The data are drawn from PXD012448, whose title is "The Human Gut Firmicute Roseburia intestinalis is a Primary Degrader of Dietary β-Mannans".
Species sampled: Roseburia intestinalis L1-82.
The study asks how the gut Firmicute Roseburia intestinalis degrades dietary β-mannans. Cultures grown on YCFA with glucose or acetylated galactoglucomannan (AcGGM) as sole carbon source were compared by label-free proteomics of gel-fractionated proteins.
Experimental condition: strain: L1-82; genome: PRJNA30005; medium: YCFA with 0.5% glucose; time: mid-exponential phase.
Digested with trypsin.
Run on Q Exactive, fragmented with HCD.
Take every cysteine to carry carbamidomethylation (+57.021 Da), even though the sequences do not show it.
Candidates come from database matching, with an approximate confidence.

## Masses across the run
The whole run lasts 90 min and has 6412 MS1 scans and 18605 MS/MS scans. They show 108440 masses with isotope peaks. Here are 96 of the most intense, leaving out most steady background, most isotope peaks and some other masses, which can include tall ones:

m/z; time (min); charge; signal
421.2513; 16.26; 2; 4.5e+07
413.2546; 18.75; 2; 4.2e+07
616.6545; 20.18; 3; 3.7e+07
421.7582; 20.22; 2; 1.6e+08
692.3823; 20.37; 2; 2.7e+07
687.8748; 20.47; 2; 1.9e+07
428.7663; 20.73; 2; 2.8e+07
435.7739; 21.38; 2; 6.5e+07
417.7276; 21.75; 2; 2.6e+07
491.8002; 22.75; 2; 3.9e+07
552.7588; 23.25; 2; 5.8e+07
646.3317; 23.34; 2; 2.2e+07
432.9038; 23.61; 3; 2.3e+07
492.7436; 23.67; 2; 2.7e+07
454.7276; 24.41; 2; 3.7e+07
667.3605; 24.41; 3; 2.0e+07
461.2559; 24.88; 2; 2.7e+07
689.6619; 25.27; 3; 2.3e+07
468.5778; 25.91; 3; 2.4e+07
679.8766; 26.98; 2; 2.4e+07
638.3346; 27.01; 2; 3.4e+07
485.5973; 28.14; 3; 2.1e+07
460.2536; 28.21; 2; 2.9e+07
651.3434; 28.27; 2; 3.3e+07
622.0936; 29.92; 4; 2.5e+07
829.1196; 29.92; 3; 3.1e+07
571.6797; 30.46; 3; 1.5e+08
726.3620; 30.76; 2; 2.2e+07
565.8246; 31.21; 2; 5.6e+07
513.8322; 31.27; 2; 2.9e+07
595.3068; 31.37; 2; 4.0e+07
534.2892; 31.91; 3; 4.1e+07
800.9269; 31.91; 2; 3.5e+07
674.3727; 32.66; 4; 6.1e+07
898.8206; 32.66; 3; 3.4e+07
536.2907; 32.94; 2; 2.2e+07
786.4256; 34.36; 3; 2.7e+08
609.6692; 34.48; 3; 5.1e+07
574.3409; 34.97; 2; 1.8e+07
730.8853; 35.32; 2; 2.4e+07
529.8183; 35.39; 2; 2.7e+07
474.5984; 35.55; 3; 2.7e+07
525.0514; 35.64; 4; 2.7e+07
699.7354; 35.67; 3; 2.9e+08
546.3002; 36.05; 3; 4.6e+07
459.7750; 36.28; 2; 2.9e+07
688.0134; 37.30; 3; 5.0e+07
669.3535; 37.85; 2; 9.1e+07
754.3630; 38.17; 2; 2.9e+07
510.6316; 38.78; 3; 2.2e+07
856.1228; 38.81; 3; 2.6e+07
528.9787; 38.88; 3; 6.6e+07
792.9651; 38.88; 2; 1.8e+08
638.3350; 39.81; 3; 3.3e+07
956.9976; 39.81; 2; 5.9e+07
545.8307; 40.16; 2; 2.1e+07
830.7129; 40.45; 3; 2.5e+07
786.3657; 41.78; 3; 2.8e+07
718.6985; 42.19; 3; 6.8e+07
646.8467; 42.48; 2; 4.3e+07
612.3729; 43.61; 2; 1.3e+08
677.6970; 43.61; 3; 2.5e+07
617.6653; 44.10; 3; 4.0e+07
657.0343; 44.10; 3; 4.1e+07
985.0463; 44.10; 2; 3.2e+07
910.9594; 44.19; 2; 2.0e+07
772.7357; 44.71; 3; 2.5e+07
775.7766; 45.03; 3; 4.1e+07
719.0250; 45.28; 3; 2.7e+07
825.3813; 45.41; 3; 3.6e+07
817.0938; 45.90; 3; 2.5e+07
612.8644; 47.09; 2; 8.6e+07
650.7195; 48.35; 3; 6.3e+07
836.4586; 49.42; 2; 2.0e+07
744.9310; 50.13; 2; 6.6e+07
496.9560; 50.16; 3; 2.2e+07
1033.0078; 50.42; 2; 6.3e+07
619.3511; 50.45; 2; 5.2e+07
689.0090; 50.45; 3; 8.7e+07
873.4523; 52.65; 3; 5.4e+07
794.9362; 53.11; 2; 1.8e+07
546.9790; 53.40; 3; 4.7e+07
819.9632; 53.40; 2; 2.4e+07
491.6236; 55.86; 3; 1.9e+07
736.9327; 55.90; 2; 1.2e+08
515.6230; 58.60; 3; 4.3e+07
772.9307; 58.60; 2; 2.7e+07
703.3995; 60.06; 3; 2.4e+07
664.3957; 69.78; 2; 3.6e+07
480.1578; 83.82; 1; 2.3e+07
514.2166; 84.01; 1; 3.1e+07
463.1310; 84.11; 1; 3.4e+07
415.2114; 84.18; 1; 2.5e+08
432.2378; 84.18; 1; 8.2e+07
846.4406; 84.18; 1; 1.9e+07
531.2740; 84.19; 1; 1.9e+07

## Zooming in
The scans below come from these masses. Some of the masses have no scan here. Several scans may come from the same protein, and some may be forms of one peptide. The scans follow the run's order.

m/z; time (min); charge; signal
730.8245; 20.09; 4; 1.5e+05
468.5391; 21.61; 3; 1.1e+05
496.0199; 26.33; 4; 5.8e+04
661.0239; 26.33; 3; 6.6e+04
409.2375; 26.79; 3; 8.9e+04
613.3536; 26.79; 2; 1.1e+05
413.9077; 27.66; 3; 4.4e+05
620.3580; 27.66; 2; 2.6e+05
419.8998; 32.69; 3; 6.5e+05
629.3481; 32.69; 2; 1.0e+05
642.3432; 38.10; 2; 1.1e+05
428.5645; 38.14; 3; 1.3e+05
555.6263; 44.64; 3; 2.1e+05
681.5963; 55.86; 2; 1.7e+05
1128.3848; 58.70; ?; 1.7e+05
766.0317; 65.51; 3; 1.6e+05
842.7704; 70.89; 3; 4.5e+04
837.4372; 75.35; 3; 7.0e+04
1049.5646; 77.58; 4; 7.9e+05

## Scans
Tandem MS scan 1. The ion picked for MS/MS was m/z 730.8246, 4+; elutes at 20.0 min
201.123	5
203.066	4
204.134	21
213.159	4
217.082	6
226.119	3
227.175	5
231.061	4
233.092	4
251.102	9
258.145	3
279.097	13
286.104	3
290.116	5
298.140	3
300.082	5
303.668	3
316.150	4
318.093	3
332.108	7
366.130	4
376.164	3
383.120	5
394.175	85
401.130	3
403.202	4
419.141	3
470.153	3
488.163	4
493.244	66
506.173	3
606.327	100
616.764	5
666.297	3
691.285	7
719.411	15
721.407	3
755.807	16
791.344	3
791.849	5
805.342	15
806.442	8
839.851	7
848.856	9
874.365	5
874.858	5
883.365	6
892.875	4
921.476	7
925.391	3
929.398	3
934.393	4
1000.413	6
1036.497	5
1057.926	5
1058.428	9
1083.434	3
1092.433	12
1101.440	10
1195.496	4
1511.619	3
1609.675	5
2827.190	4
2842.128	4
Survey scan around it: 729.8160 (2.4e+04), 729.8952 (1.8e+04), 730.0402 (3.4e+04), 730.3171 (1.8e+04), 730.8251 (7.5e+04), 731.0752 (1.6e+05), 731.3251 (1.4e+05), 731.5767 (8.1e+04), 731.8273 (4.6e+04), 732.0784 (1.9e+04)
Putative IDs: unknown

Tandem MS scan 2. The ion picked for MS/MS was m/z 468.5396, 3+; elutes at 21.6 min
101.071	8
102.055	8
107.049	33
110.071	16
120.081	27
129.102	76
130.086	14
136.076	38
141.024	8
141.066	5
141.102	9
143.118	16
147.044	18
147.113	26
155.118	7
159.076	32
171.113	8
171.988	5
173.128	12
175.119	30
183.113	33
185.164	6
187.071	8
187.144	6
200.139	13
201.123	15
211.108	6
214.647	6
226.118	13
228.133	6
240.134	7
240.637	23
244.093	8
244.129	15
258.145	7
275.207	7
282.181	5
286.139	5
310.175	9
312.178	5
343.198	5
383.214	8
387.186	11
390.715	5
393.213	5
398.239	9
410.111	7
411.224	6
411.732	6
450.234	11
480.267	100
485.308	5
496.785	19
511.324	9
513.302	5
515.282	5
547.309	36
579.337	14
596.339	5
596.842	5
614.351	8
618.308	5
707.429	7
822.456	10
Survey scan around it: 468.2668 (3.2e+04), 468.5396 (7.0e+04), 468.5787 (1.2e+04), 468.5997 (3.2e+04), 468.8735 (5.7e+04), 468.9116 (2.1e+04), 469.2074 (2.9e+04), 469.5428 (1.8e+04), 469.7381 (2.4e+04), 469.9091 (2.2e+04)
Putative IDs: no peptide assigned

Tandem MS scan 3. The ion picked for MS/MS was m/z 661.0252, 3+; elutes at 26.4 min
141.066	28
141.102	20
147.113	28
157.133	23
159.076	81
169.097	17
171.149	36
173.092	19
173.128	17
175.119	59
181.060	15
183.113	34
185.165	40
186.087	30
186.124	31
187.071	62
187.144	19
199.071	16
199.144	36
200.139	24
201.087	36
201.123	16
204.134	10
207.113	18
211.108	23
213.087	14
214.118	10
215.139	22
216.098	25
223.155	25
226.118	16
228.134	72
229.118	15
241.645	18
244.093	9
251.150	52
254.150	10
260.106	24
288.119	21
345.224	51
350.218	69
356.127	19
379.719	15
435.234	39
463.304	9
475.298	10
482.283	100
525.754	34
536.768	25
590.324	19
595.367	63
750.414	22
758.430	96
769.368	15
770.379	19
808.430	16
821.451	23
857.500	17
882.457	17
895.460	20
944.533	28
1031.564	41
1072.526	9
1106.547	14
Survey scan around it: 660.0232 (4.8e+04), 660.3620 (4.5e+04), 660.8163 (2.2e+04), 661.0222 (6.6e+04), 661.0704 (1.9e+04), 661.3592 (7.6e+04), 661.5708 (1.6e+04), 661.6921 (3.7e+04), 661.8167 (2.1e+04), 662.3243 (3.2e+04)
Putative IDs: {"VLHLTGEAESSVYIHGIR": "99%"}
Protein: Uncharacterized protein (RIL182_01491, C7GF11)
Peak identities:
| m/z | ion |
|---|---|
| 175.12 | y1 |
| 345.22 | y3 |
| 482.28 | y4 |
| 241.65 | y4++ |
| 595.37 | y5 |
| 758.43 | y6 |
| 379.72 | y6++ |
| 857.50 | y7 |
| 944.53 | y8 |
| 1031.56 | y9 |
| 350.22 | b3 |
| 463.30 | b4 |
| 750.41 | b7 |
| 821.45 | b8 |
| 1106.55 | b11-H2O |
| 185.17 | a2 |
| 288.12 | internal-TGE |

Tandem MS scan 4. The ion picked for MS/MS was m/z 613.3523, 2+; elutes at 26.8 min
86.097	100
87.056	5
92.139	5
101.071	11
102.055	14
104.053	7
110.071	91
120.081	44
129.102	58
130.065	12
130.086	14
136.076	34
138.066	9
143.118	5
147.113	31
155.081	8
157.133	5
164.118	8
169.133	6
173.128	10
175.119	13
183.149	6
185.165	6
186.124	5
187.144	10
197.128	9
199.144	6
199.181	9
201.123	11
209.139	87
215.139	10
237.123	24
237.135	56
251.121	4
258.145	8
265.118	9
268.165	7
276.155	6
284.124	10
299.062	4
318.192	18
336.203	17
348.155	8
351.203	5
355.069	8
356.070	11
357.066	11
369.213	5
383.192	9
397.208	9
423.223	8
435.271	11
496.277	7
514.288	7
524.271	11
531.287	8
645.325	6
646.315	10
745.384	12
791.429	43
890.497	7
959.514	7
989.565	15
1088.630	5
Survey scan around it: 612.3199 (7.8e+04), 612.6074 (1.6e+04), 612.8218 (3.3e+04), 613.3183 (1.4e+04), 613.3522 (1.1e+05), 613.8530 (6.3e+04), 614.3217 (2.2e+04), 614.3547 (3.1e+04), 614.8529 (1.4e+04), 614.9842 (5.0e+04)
Putative IDs: {"HVVVPGITFEK": "99%"}
Protein: Pyruvate formate-lyase-activating enzyme (pflA, C7G8P0)
Peak identities:
| m/z | ion |
|---|---|
| 147.11 | y1 |
| 276.16 | y2 |
| 423.22 | y3 |
| 524.27 | y4 |
| 791.43 | y7 |
| 890.50 | y8 |
| 989.57 | y9 |
| 1088.63 | y10 |
| 237.14 | b2 |
| 336.20 | b3 |
| 435.27 | b4 |
| 129.10 | y1-H2O |
| 130.09 | y1-NH3 |
| 258.15 | y2-H2O |
| 318.19 | b3-H2O |
| 531.29 | b10-H2O++ |
| 209.14 | a2 |
| 155.08 | internal-PG |
| 169.13 | internal-VP-CO |
| 187.14 | internal-IT-CO |
| 197.13 | internal-VP |
| 199.14 | internal-VV |
| 215.14 | internal-IT |
| 268.17 | internal-PGI |
| 369.21 | internal-PGIT |
| 645.33 | internal-PGITFE |
| 86.10 | imm. L/I |
| 102.06 | imm. E |
| 110.07 | imm. H |
| 120.08 | imm. F |

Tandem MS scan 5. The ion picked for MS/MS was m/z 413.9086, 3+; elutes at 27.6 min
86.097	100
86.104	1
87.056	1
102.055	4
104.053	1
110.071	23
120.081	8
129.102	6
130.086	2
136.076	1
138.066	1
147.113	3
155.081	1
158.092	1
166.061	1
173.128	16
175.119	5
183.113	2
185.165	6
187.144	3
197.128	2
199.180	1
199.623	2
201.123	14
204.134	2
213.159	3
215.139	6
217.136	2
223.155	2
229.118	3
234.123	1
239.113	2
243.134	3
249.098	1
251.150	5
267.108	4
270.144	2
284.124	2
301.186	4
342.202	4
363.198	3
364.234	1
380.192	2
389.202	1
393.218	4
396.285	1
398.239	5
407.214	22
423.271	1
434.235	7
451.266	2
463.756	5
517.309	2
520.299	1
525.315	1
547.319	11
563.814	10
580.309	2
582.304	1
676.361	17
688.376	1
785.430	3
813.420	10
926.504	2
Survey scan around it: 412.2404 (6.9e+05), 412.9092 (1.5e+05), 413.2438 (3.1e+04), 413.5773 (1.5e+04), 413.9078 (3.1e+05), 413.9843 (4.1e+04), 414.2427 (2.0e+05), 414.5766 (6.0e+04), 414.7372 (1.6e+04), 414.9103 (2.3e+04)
Putative IDs: {"LEVLPYHALGK": "99%"}
Protein: Pyruvate formate-lyase-activating enzyme (pflA, C7G8P0)
Peak identities:
| m/z | ion |
|---|---|
| 147.11 | y1 |
| 204.13 | y2 |
| 525.32 | y5 |
| 688.38 | y6 |
| 785.43 | y7 |
| 393.22 | y7++ |
| 563.81 | y10++ |
| 243.13 | b2 |
| 342.20 | b3 |
| 129.10 | y1-H2O |
| 130.09 | y1-NH3 |
| 215.14 | a2 |
| 185.17 | internal-VL-CO |
| 201.12 | internal-EV-CO |
| 213.16 | internal-VL |
| 229.12 | internal-EV |
| 582.30 | internal-PYHAL |
| 86.10 | imm. L/I |
| 102.06 | imm. E |
| 110.07 | imm. H |
| 136.08 | imm. Y |

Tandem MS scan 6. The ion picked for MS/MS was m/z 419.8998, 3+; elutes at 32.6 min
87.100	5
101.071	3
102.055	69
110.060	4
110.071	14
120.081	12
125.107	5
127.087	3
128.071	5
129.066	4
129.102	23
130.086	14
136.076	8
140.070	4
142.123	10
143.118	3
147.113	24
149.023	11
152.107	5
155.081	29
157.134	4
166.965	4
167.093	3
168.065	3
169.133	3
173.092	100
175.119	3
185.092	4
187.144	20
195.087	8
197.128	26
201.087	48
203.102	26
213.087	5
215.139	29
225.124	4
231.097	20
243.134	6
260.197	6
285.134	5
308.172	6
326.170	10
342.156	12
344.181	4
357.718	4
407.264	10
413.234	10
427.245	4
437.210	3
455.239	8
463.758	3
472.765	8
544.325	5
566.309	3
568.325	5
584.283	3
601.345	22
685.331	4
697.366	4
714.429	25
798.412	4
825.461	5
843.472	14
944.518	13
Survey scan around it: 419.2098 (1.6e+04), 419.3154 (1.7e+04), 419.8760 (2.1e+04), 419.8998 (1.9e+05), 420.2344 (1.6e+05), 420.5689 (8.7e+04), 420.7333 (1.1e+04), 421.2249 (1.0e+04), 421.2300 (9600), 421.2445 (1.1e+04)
Putative IDs: {"AELTELGHFLK": "99%"}
Protein: Pyruvate formate-lyase-activating enzyme (pflA, C7G8P0)
Peak identities:
| m/z | ion |
|---|---|
| 147.11 | y1 |
| 260.20 | y2 |
| 407.26 | y3 |
| 544.33 | y4 |
| 601.35 | y5 |
| 714.43 | y6 |
| 357.72 | y6++ |
| 843.47 | y7 |
| 944.52 | y8 |
| 472.77 | y8++ |
| 201.09 | b2 |
| 129.10 | y1-H2O |
| 130.09 | y1-NH3 |
| 825.46 | y7-H2O |
| 413.23 | y7-H2O++ |
| 463.76 | y8-H2O++ |
| 173.09 | a2 |
| 167.09 | internal-GH-CO |
| 187.14 | internal-LT-CO |
| 195.09 | internal-GH |
| 197.13 | internal-LT-H2O |
| 203.10 | internal-TE-CO |
| 213.09 | internal-TE-H2O |
| 215.14 | internal-LT |
| 225.12 | internal-EL-H2O |
| 231.10 | internal-TE |
| 243.13 | internal-EL |
| 285.13 | internal-HF |
| 308.17 | internal-LGH |
| 326.17 | internal-ELT-H2O |
| 342.16 | internal-GHF |
| 344.18 | internal-ELT |
| 455.24 | internal-LGHF |
| 102.06 | imm. E |
| 110.07 | imm. H |
| 120.08 | imm. F |

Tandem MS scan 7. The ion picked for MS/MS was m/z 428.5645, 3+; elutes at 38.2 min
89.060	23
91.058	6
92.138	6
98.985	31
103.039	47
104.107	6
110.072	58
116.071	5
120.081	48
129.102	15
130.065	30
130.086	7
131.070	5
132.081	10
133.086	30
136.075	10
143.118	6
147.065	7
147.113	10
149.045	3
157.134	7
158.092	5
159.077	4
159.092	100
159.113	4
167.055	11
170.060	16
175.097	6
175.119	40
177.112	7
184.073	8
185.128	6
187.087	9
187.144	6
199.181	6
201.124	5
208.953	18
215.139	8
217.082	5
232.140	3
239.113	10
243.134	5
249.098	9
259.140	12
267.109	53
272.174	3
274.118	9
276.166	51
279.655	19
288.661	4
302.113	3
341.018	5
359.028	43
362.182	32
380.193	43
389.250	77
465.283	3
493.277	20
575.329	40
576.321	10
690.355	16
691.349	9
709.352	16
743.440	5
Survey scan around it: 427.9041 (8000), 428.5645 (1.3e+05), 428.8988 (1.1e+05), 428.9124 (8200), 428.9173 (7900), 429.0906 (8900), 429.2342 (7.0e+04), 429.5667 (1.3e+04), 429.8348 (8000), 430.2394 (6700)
Putative IDs: {"HELLTDWLTR": "99%"}
Protein: Iron dependent repressor DNA binding domain protein (mntR, C7GFU7)
Peak identities:
| m/z | ion |
|---|---|
| 175.12 | y1 |
| 276.17 | y2 |
| 389.25 | y3 |
| 575.33 | y4 |
| 690.36 | y5 |
| 267.11 | b2 |
| 380.19 | b3 |
| 493.28 | b4 |
| 709.35 | b6 |
| 158.09 | y1-NH3 |
| 259.14 | y2-NH3 |
| 279.66 | y4-NH3++ |
| 249.10 | b2-H2O |
| 362.18 | b3-H2O |
| 288.66 | b5-H2O++ |
| 239.11 | a2 |
| 465.28 | a4 |
| 187.14 | internal-LT-CO |
| 215.14 | internal-LT |
| 217.08 | internal-TD |
| 243.13 | internal-EL |
| 274.12 | internal-DW-CO |
| 302.11 | internal-DW |
| 110.07 | imm. H |
| 159.09 | imm. W |

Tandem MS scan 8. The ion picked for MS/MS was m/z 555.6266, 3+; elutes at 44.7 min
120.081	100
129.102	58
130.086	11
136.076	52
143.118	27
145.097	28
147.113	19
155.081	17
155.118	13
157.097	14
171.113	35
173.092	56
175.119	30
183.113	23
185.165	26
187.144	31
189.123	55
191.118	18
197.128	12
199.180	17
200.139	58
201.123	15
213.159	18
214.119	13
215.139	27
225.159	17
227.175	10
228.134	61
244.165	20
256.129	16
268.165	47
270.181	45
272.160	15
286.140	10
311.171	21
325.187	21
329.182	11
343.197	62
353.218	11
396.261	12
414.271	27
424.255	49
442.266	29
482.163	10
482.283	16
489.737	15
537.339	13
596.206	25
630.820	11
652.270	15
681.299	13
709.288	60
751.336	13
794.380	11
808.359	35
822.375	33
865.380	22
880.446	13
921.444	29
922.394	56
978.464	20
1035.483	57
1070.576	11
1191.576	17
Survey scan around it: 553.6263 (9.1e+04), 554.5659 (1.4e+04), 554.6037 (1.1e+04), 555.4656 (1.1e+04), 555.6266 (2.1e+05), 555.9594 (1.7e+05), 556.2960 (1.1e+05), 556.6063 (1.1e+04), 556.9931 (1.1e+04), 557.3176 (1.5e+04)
Putative IDs: unidentified

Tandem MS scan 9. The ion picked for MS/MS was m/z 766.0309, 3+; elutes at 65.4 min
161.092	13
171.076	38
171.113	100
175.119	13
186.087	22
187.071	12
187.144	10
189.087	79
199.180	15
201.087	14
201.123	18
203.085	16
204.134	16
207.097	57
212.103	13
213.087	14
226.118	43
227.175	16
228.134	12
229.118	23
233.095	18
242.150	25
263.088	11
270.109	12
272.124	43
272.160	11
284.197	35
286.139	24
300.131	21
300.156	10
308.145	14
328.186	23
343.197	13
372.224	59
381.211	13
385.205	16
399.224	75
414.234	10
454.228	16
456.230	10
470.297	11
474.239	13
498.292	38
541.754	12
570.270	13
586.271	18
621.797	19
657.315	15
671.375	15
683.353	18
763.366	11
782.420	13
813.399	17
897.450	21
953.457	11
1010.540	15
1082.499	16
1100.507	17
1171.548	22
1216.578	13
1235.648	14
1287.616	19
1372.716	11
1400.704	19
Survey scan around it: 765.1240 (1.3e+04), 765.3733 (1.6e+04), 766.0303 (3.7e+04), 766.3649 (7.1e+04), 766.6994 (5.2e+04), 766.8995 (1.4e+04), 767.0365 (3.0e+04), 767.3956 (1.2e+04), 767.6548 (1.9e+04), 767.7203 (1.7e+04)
Putative IDs: not identified

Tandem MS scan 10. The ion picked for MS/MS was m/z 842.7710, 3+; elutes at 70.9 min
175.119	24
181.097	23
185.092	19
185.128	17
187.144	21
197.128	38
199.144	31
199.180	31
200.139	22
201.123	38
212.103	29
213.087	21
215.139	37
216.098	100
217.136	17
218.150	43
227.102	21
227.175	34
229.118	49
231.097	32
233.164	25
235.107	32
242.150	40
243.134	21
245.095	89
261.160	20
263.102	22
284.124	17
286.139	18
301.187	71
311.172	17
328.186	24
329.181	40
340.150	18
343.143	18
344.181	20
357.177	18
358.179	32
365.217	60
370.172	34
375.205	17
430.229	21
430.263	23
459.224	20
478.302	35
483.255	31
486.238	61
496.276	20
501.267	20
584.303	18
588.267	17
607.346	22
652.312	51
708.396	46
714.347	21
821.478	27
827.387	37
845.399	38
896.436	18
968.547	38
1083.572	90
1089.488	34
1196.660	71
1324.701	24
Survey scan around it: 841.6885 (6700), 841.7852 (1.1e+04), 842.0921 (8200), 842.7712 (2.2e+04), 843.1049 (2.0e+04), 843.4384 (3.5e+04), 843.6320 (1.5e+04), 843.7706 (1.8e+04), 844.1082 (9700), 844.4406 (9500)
Putative IDs: {"TGGITATGGEPM[Oxidation]LQIDFLTELFAK": "99%"}
Protein: Pyruvate formate-lyase-activating enzyme (pflA, C7G8P0)
Peak identities:
| m/z | ion |
|---|---|
| 218.15 | y2 |
| 365.22 | y3 |
| 478.30 | y4 |
| 607.35 | y5 |
| 708.40 | y6 |
| 821.48 | y7 |
| 968.55 | y8 |
| 1083.57 | y9 |
| 1196.66 | y10 |
| 216.10 | b3 |
| 329.18 | b4 |
| 430.23 | b5 |
| 501.27 | b6 |
| 845.40 | b10 |
| 1089.49 | b12 |
| 200.14 | y2-H2O |
| 201.12 | y2-NH3 |
| 311.17 | b4-H2O |
| 483.26 | b6-H2O |
| 584.30 | b7-H2O |
| 827.39 | b10-H2O |
| 301.19 | a4 |
| 187.14 | internal-IT-CO |
| 197.13 | internal-IT-H2O |
| 213.09 | internal-TE-H2O |
| 215.14 | internal-IT |
| 227.10 | internal-EP |
| 229.12 | internal-ID |
| 231.10 | internal-TE |
| 233.16 | internal-FL-CO |
| 235.11 | internal-DF-CO |
| 242.15 | internal-LQ |
| 243.13 | internal-EL |
| 245.10 | internal-PM[Oxidation] |
| 261.16 | internal-FL |
| 263.10 | internal-DF |
| 284.12 | internal-GEP |
| 344.18 | internal-LTE |
| 357.18 | internal-QID |
| 358.18 | internal-PM[Oxidation]L |
| 486.24 | internal-PM[Oxidation]LQ |
| 714.35 | internal-PM[Oxidation]LQID |

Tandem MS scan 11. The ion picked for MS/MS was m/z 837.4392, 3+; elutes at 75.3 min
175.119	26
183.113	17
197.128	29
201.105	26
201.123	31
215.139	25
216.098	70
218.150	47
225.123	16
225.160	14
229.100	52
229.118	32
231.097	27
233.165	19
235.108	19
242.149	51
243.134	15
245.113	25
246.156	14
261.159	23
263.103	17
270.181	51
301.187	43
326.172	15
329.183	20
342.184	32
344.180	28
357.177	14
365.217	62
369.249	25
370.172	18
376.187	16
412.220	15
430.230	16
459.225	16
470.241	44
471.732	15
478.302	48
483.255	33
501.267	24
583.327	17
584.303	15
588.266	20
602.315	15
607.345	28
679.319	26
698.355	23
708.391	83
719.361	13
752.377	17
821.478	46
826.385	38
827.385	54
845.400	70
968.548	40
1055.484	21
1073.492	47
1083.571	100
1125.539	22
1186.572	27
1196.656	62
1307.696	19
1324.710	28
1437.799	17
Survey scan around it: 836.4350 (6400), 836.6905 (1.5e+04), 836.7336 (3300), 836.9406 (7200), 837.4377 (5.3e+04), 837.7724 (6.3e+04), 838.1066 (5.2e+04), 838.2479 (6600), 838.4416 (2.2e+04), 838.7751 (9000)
Relative to scan 10, this peptide measures about 16.00 Da lighter. Recurring here: that scan's y3, y4, y5, y6, y7, y8, y9 and y10. Moved by the same mass: scan 10's b12 to 1073.49.
Putative IDs: {"TGGITATGGEPMLQIDFLTELFAK": "99%"}
Protein: Pyruvate formate-lyase-activating enzyme (pflA, C7G8P0)
Peak identities:
| m/z | ion |
|---|---|
| 218.15 | y2 |
| 365.22 | y3 |
| 183.11 | y3++ |
| 478.30 | y4 |
| 607.35 | y5 |
| 708.39 | y6 |
| 821.48 | y7 |
| 968.55 | y8 |
| 1083.57 | y9 |
| 1196.66 | y10 |
| 1324.71 | y11 |
| 1437.80 | y12 |
| 216.10 | b3 |
| 329.18 | b4 |
| 430.23 | b5 |
| 501.27 | b6 |
| 602.32 | b7 |
| 845.40 | b10 |
| 1073.49 | b12 |
| 1186.57 | b13 |
| 201.12 | y2-NH3 |
| 1307.70 | y11-NH3 |
| 412.22 | b5-H2O |
| 483.26 | b6-H2O |
| 584.30 | b7-H2O |
| 827.39 | b10-H2O |
| 1055.48 | b12-H2O |
| 301.19 | a4 |
| 197.13 | internal-IT-H2O |
| 201.11 | internal-PM-CO |
| 215.14 | internal-IT |
| 225.12 | internal-EL-H2O |
| 229.10 | internal-PM |
| 229.12 | internal-ID |
| 231.10 | internal-TE |
| 233.17 | internal-FL-CO |
| 235.11 | internal-DF-CO |
| 242.15 | internal-LQ |
| 243.13 | internal-EL |
| 261.16 | internal-FL |
| 263.10 | internal-DF |
| 326.17 | internal-LTE-H2O |
| 342.18 | internal-PML |
| 344.18 | internal-LTE |
| 357.18 | internal-QID |
| 376.19 | internal-IDF |
| 470.24 | internal-PMLQ |
| 583.33 | internal-PMLQI |
| 698.36 | internal-PMLQID |

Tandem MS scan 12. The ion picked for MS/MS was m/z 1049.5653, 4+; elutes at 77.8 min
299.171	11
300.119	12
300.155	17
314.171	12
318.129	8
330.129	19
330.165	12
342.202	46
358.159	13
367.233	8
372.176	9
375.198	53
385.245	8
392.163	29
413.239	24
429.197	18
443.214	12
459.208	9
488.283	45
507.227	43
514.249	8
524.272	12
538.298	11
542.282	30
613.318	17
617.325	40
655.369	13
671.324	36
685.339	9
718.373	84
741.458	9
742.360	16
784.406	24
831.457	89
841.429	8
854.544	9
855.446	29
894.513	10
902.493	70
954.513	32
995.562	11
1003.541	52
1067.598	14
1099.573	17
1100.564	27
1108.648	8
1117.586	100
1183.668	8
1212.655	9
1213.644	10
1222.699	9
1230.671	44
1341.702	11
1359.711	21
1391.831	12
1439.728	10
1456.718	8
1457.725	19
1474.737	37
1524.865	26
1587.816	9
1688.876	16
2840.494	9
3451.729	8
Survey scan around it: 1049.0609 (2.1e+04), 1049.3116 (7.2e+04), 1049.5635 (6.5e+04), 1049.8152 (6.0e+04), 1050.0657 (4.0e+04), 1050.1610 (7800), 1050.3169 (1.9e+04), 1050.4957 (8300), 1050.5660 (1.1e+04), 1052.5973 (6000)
Putative IDs: unknown
Several fragments fit a peptide of similar m/z: LEVAEEIAVLTISRPAALNALNSETLDELNTALTEIEAR (4+), giving b3 342.20, y3 375.20, b4 413.24, y4 488.28, b5 542.28, y5 617.33, b6 671.32, y6 718.37, b7 784.41, y7 831.46, b8 855.45, y8 902.49, b9 954.51, y9 1003.54, b10 1067.60, y10 1117.59, y11 1230.67, y12 1359.71, y13 1474.74, b14 1524.87, y14 1587.82, y15 1688.88

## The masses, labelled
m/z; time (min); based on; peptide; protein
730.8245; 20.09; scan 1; unlabelled; -
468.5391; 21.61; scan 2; unlabelled; -
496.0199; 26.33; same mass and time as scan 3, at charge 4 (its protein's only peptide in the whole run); VLHLTGEAESSVYIHGIR; Uncharacterized protein (C7GF11) (rests on one peptide)
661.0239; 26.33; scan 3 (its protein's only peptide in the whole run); VLHLTGEAESSVYIHGIR; Uncharacterized protein (C7GF11) (rests on one peptide)
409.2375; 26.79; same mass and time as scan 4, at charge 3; HVVVPGITFEK; pflA
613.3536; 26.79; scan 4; HVVVPGITFEK; pflA
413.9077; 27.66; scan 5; LEVLPYHALGK; pflA
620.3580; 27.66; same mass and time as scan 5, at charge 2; LEVLPYHALGK; pflA
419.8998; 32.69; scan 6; AELTELGHFLK; pflA
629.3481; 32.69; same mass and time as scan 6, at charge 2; AELTELGHFLK; pflA
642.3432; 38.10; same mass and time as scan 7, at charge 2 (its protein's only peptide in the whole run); HELLTDWLTR; mntR (rests on one peptide)
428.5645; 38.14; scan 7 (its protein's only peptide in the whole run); HELLTDWLTR; mntR (rests on one peptide)
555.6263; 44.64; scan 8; unlabelled; -
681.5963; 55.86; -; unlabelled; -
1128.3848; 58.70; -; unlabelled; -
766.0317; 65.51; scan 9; unlabelled; -
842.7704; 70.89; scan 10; TGGITATGGEPM[Oxidation]LQIDFLTELFAK; pflA
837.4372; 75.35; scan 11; TGGITATGGEPMLQIDFLTELFAK; pflA
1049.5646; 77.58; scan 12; unlabelled; -

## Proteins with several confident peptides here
- Scans 4, 5, 6, 10 and 11: 4 peptides of Pyruvate formate-lyase-activating enzyme (pflA, C7G8P0). These scans cover residues 66-89, 175-196 and 204-214 of its 249 residues.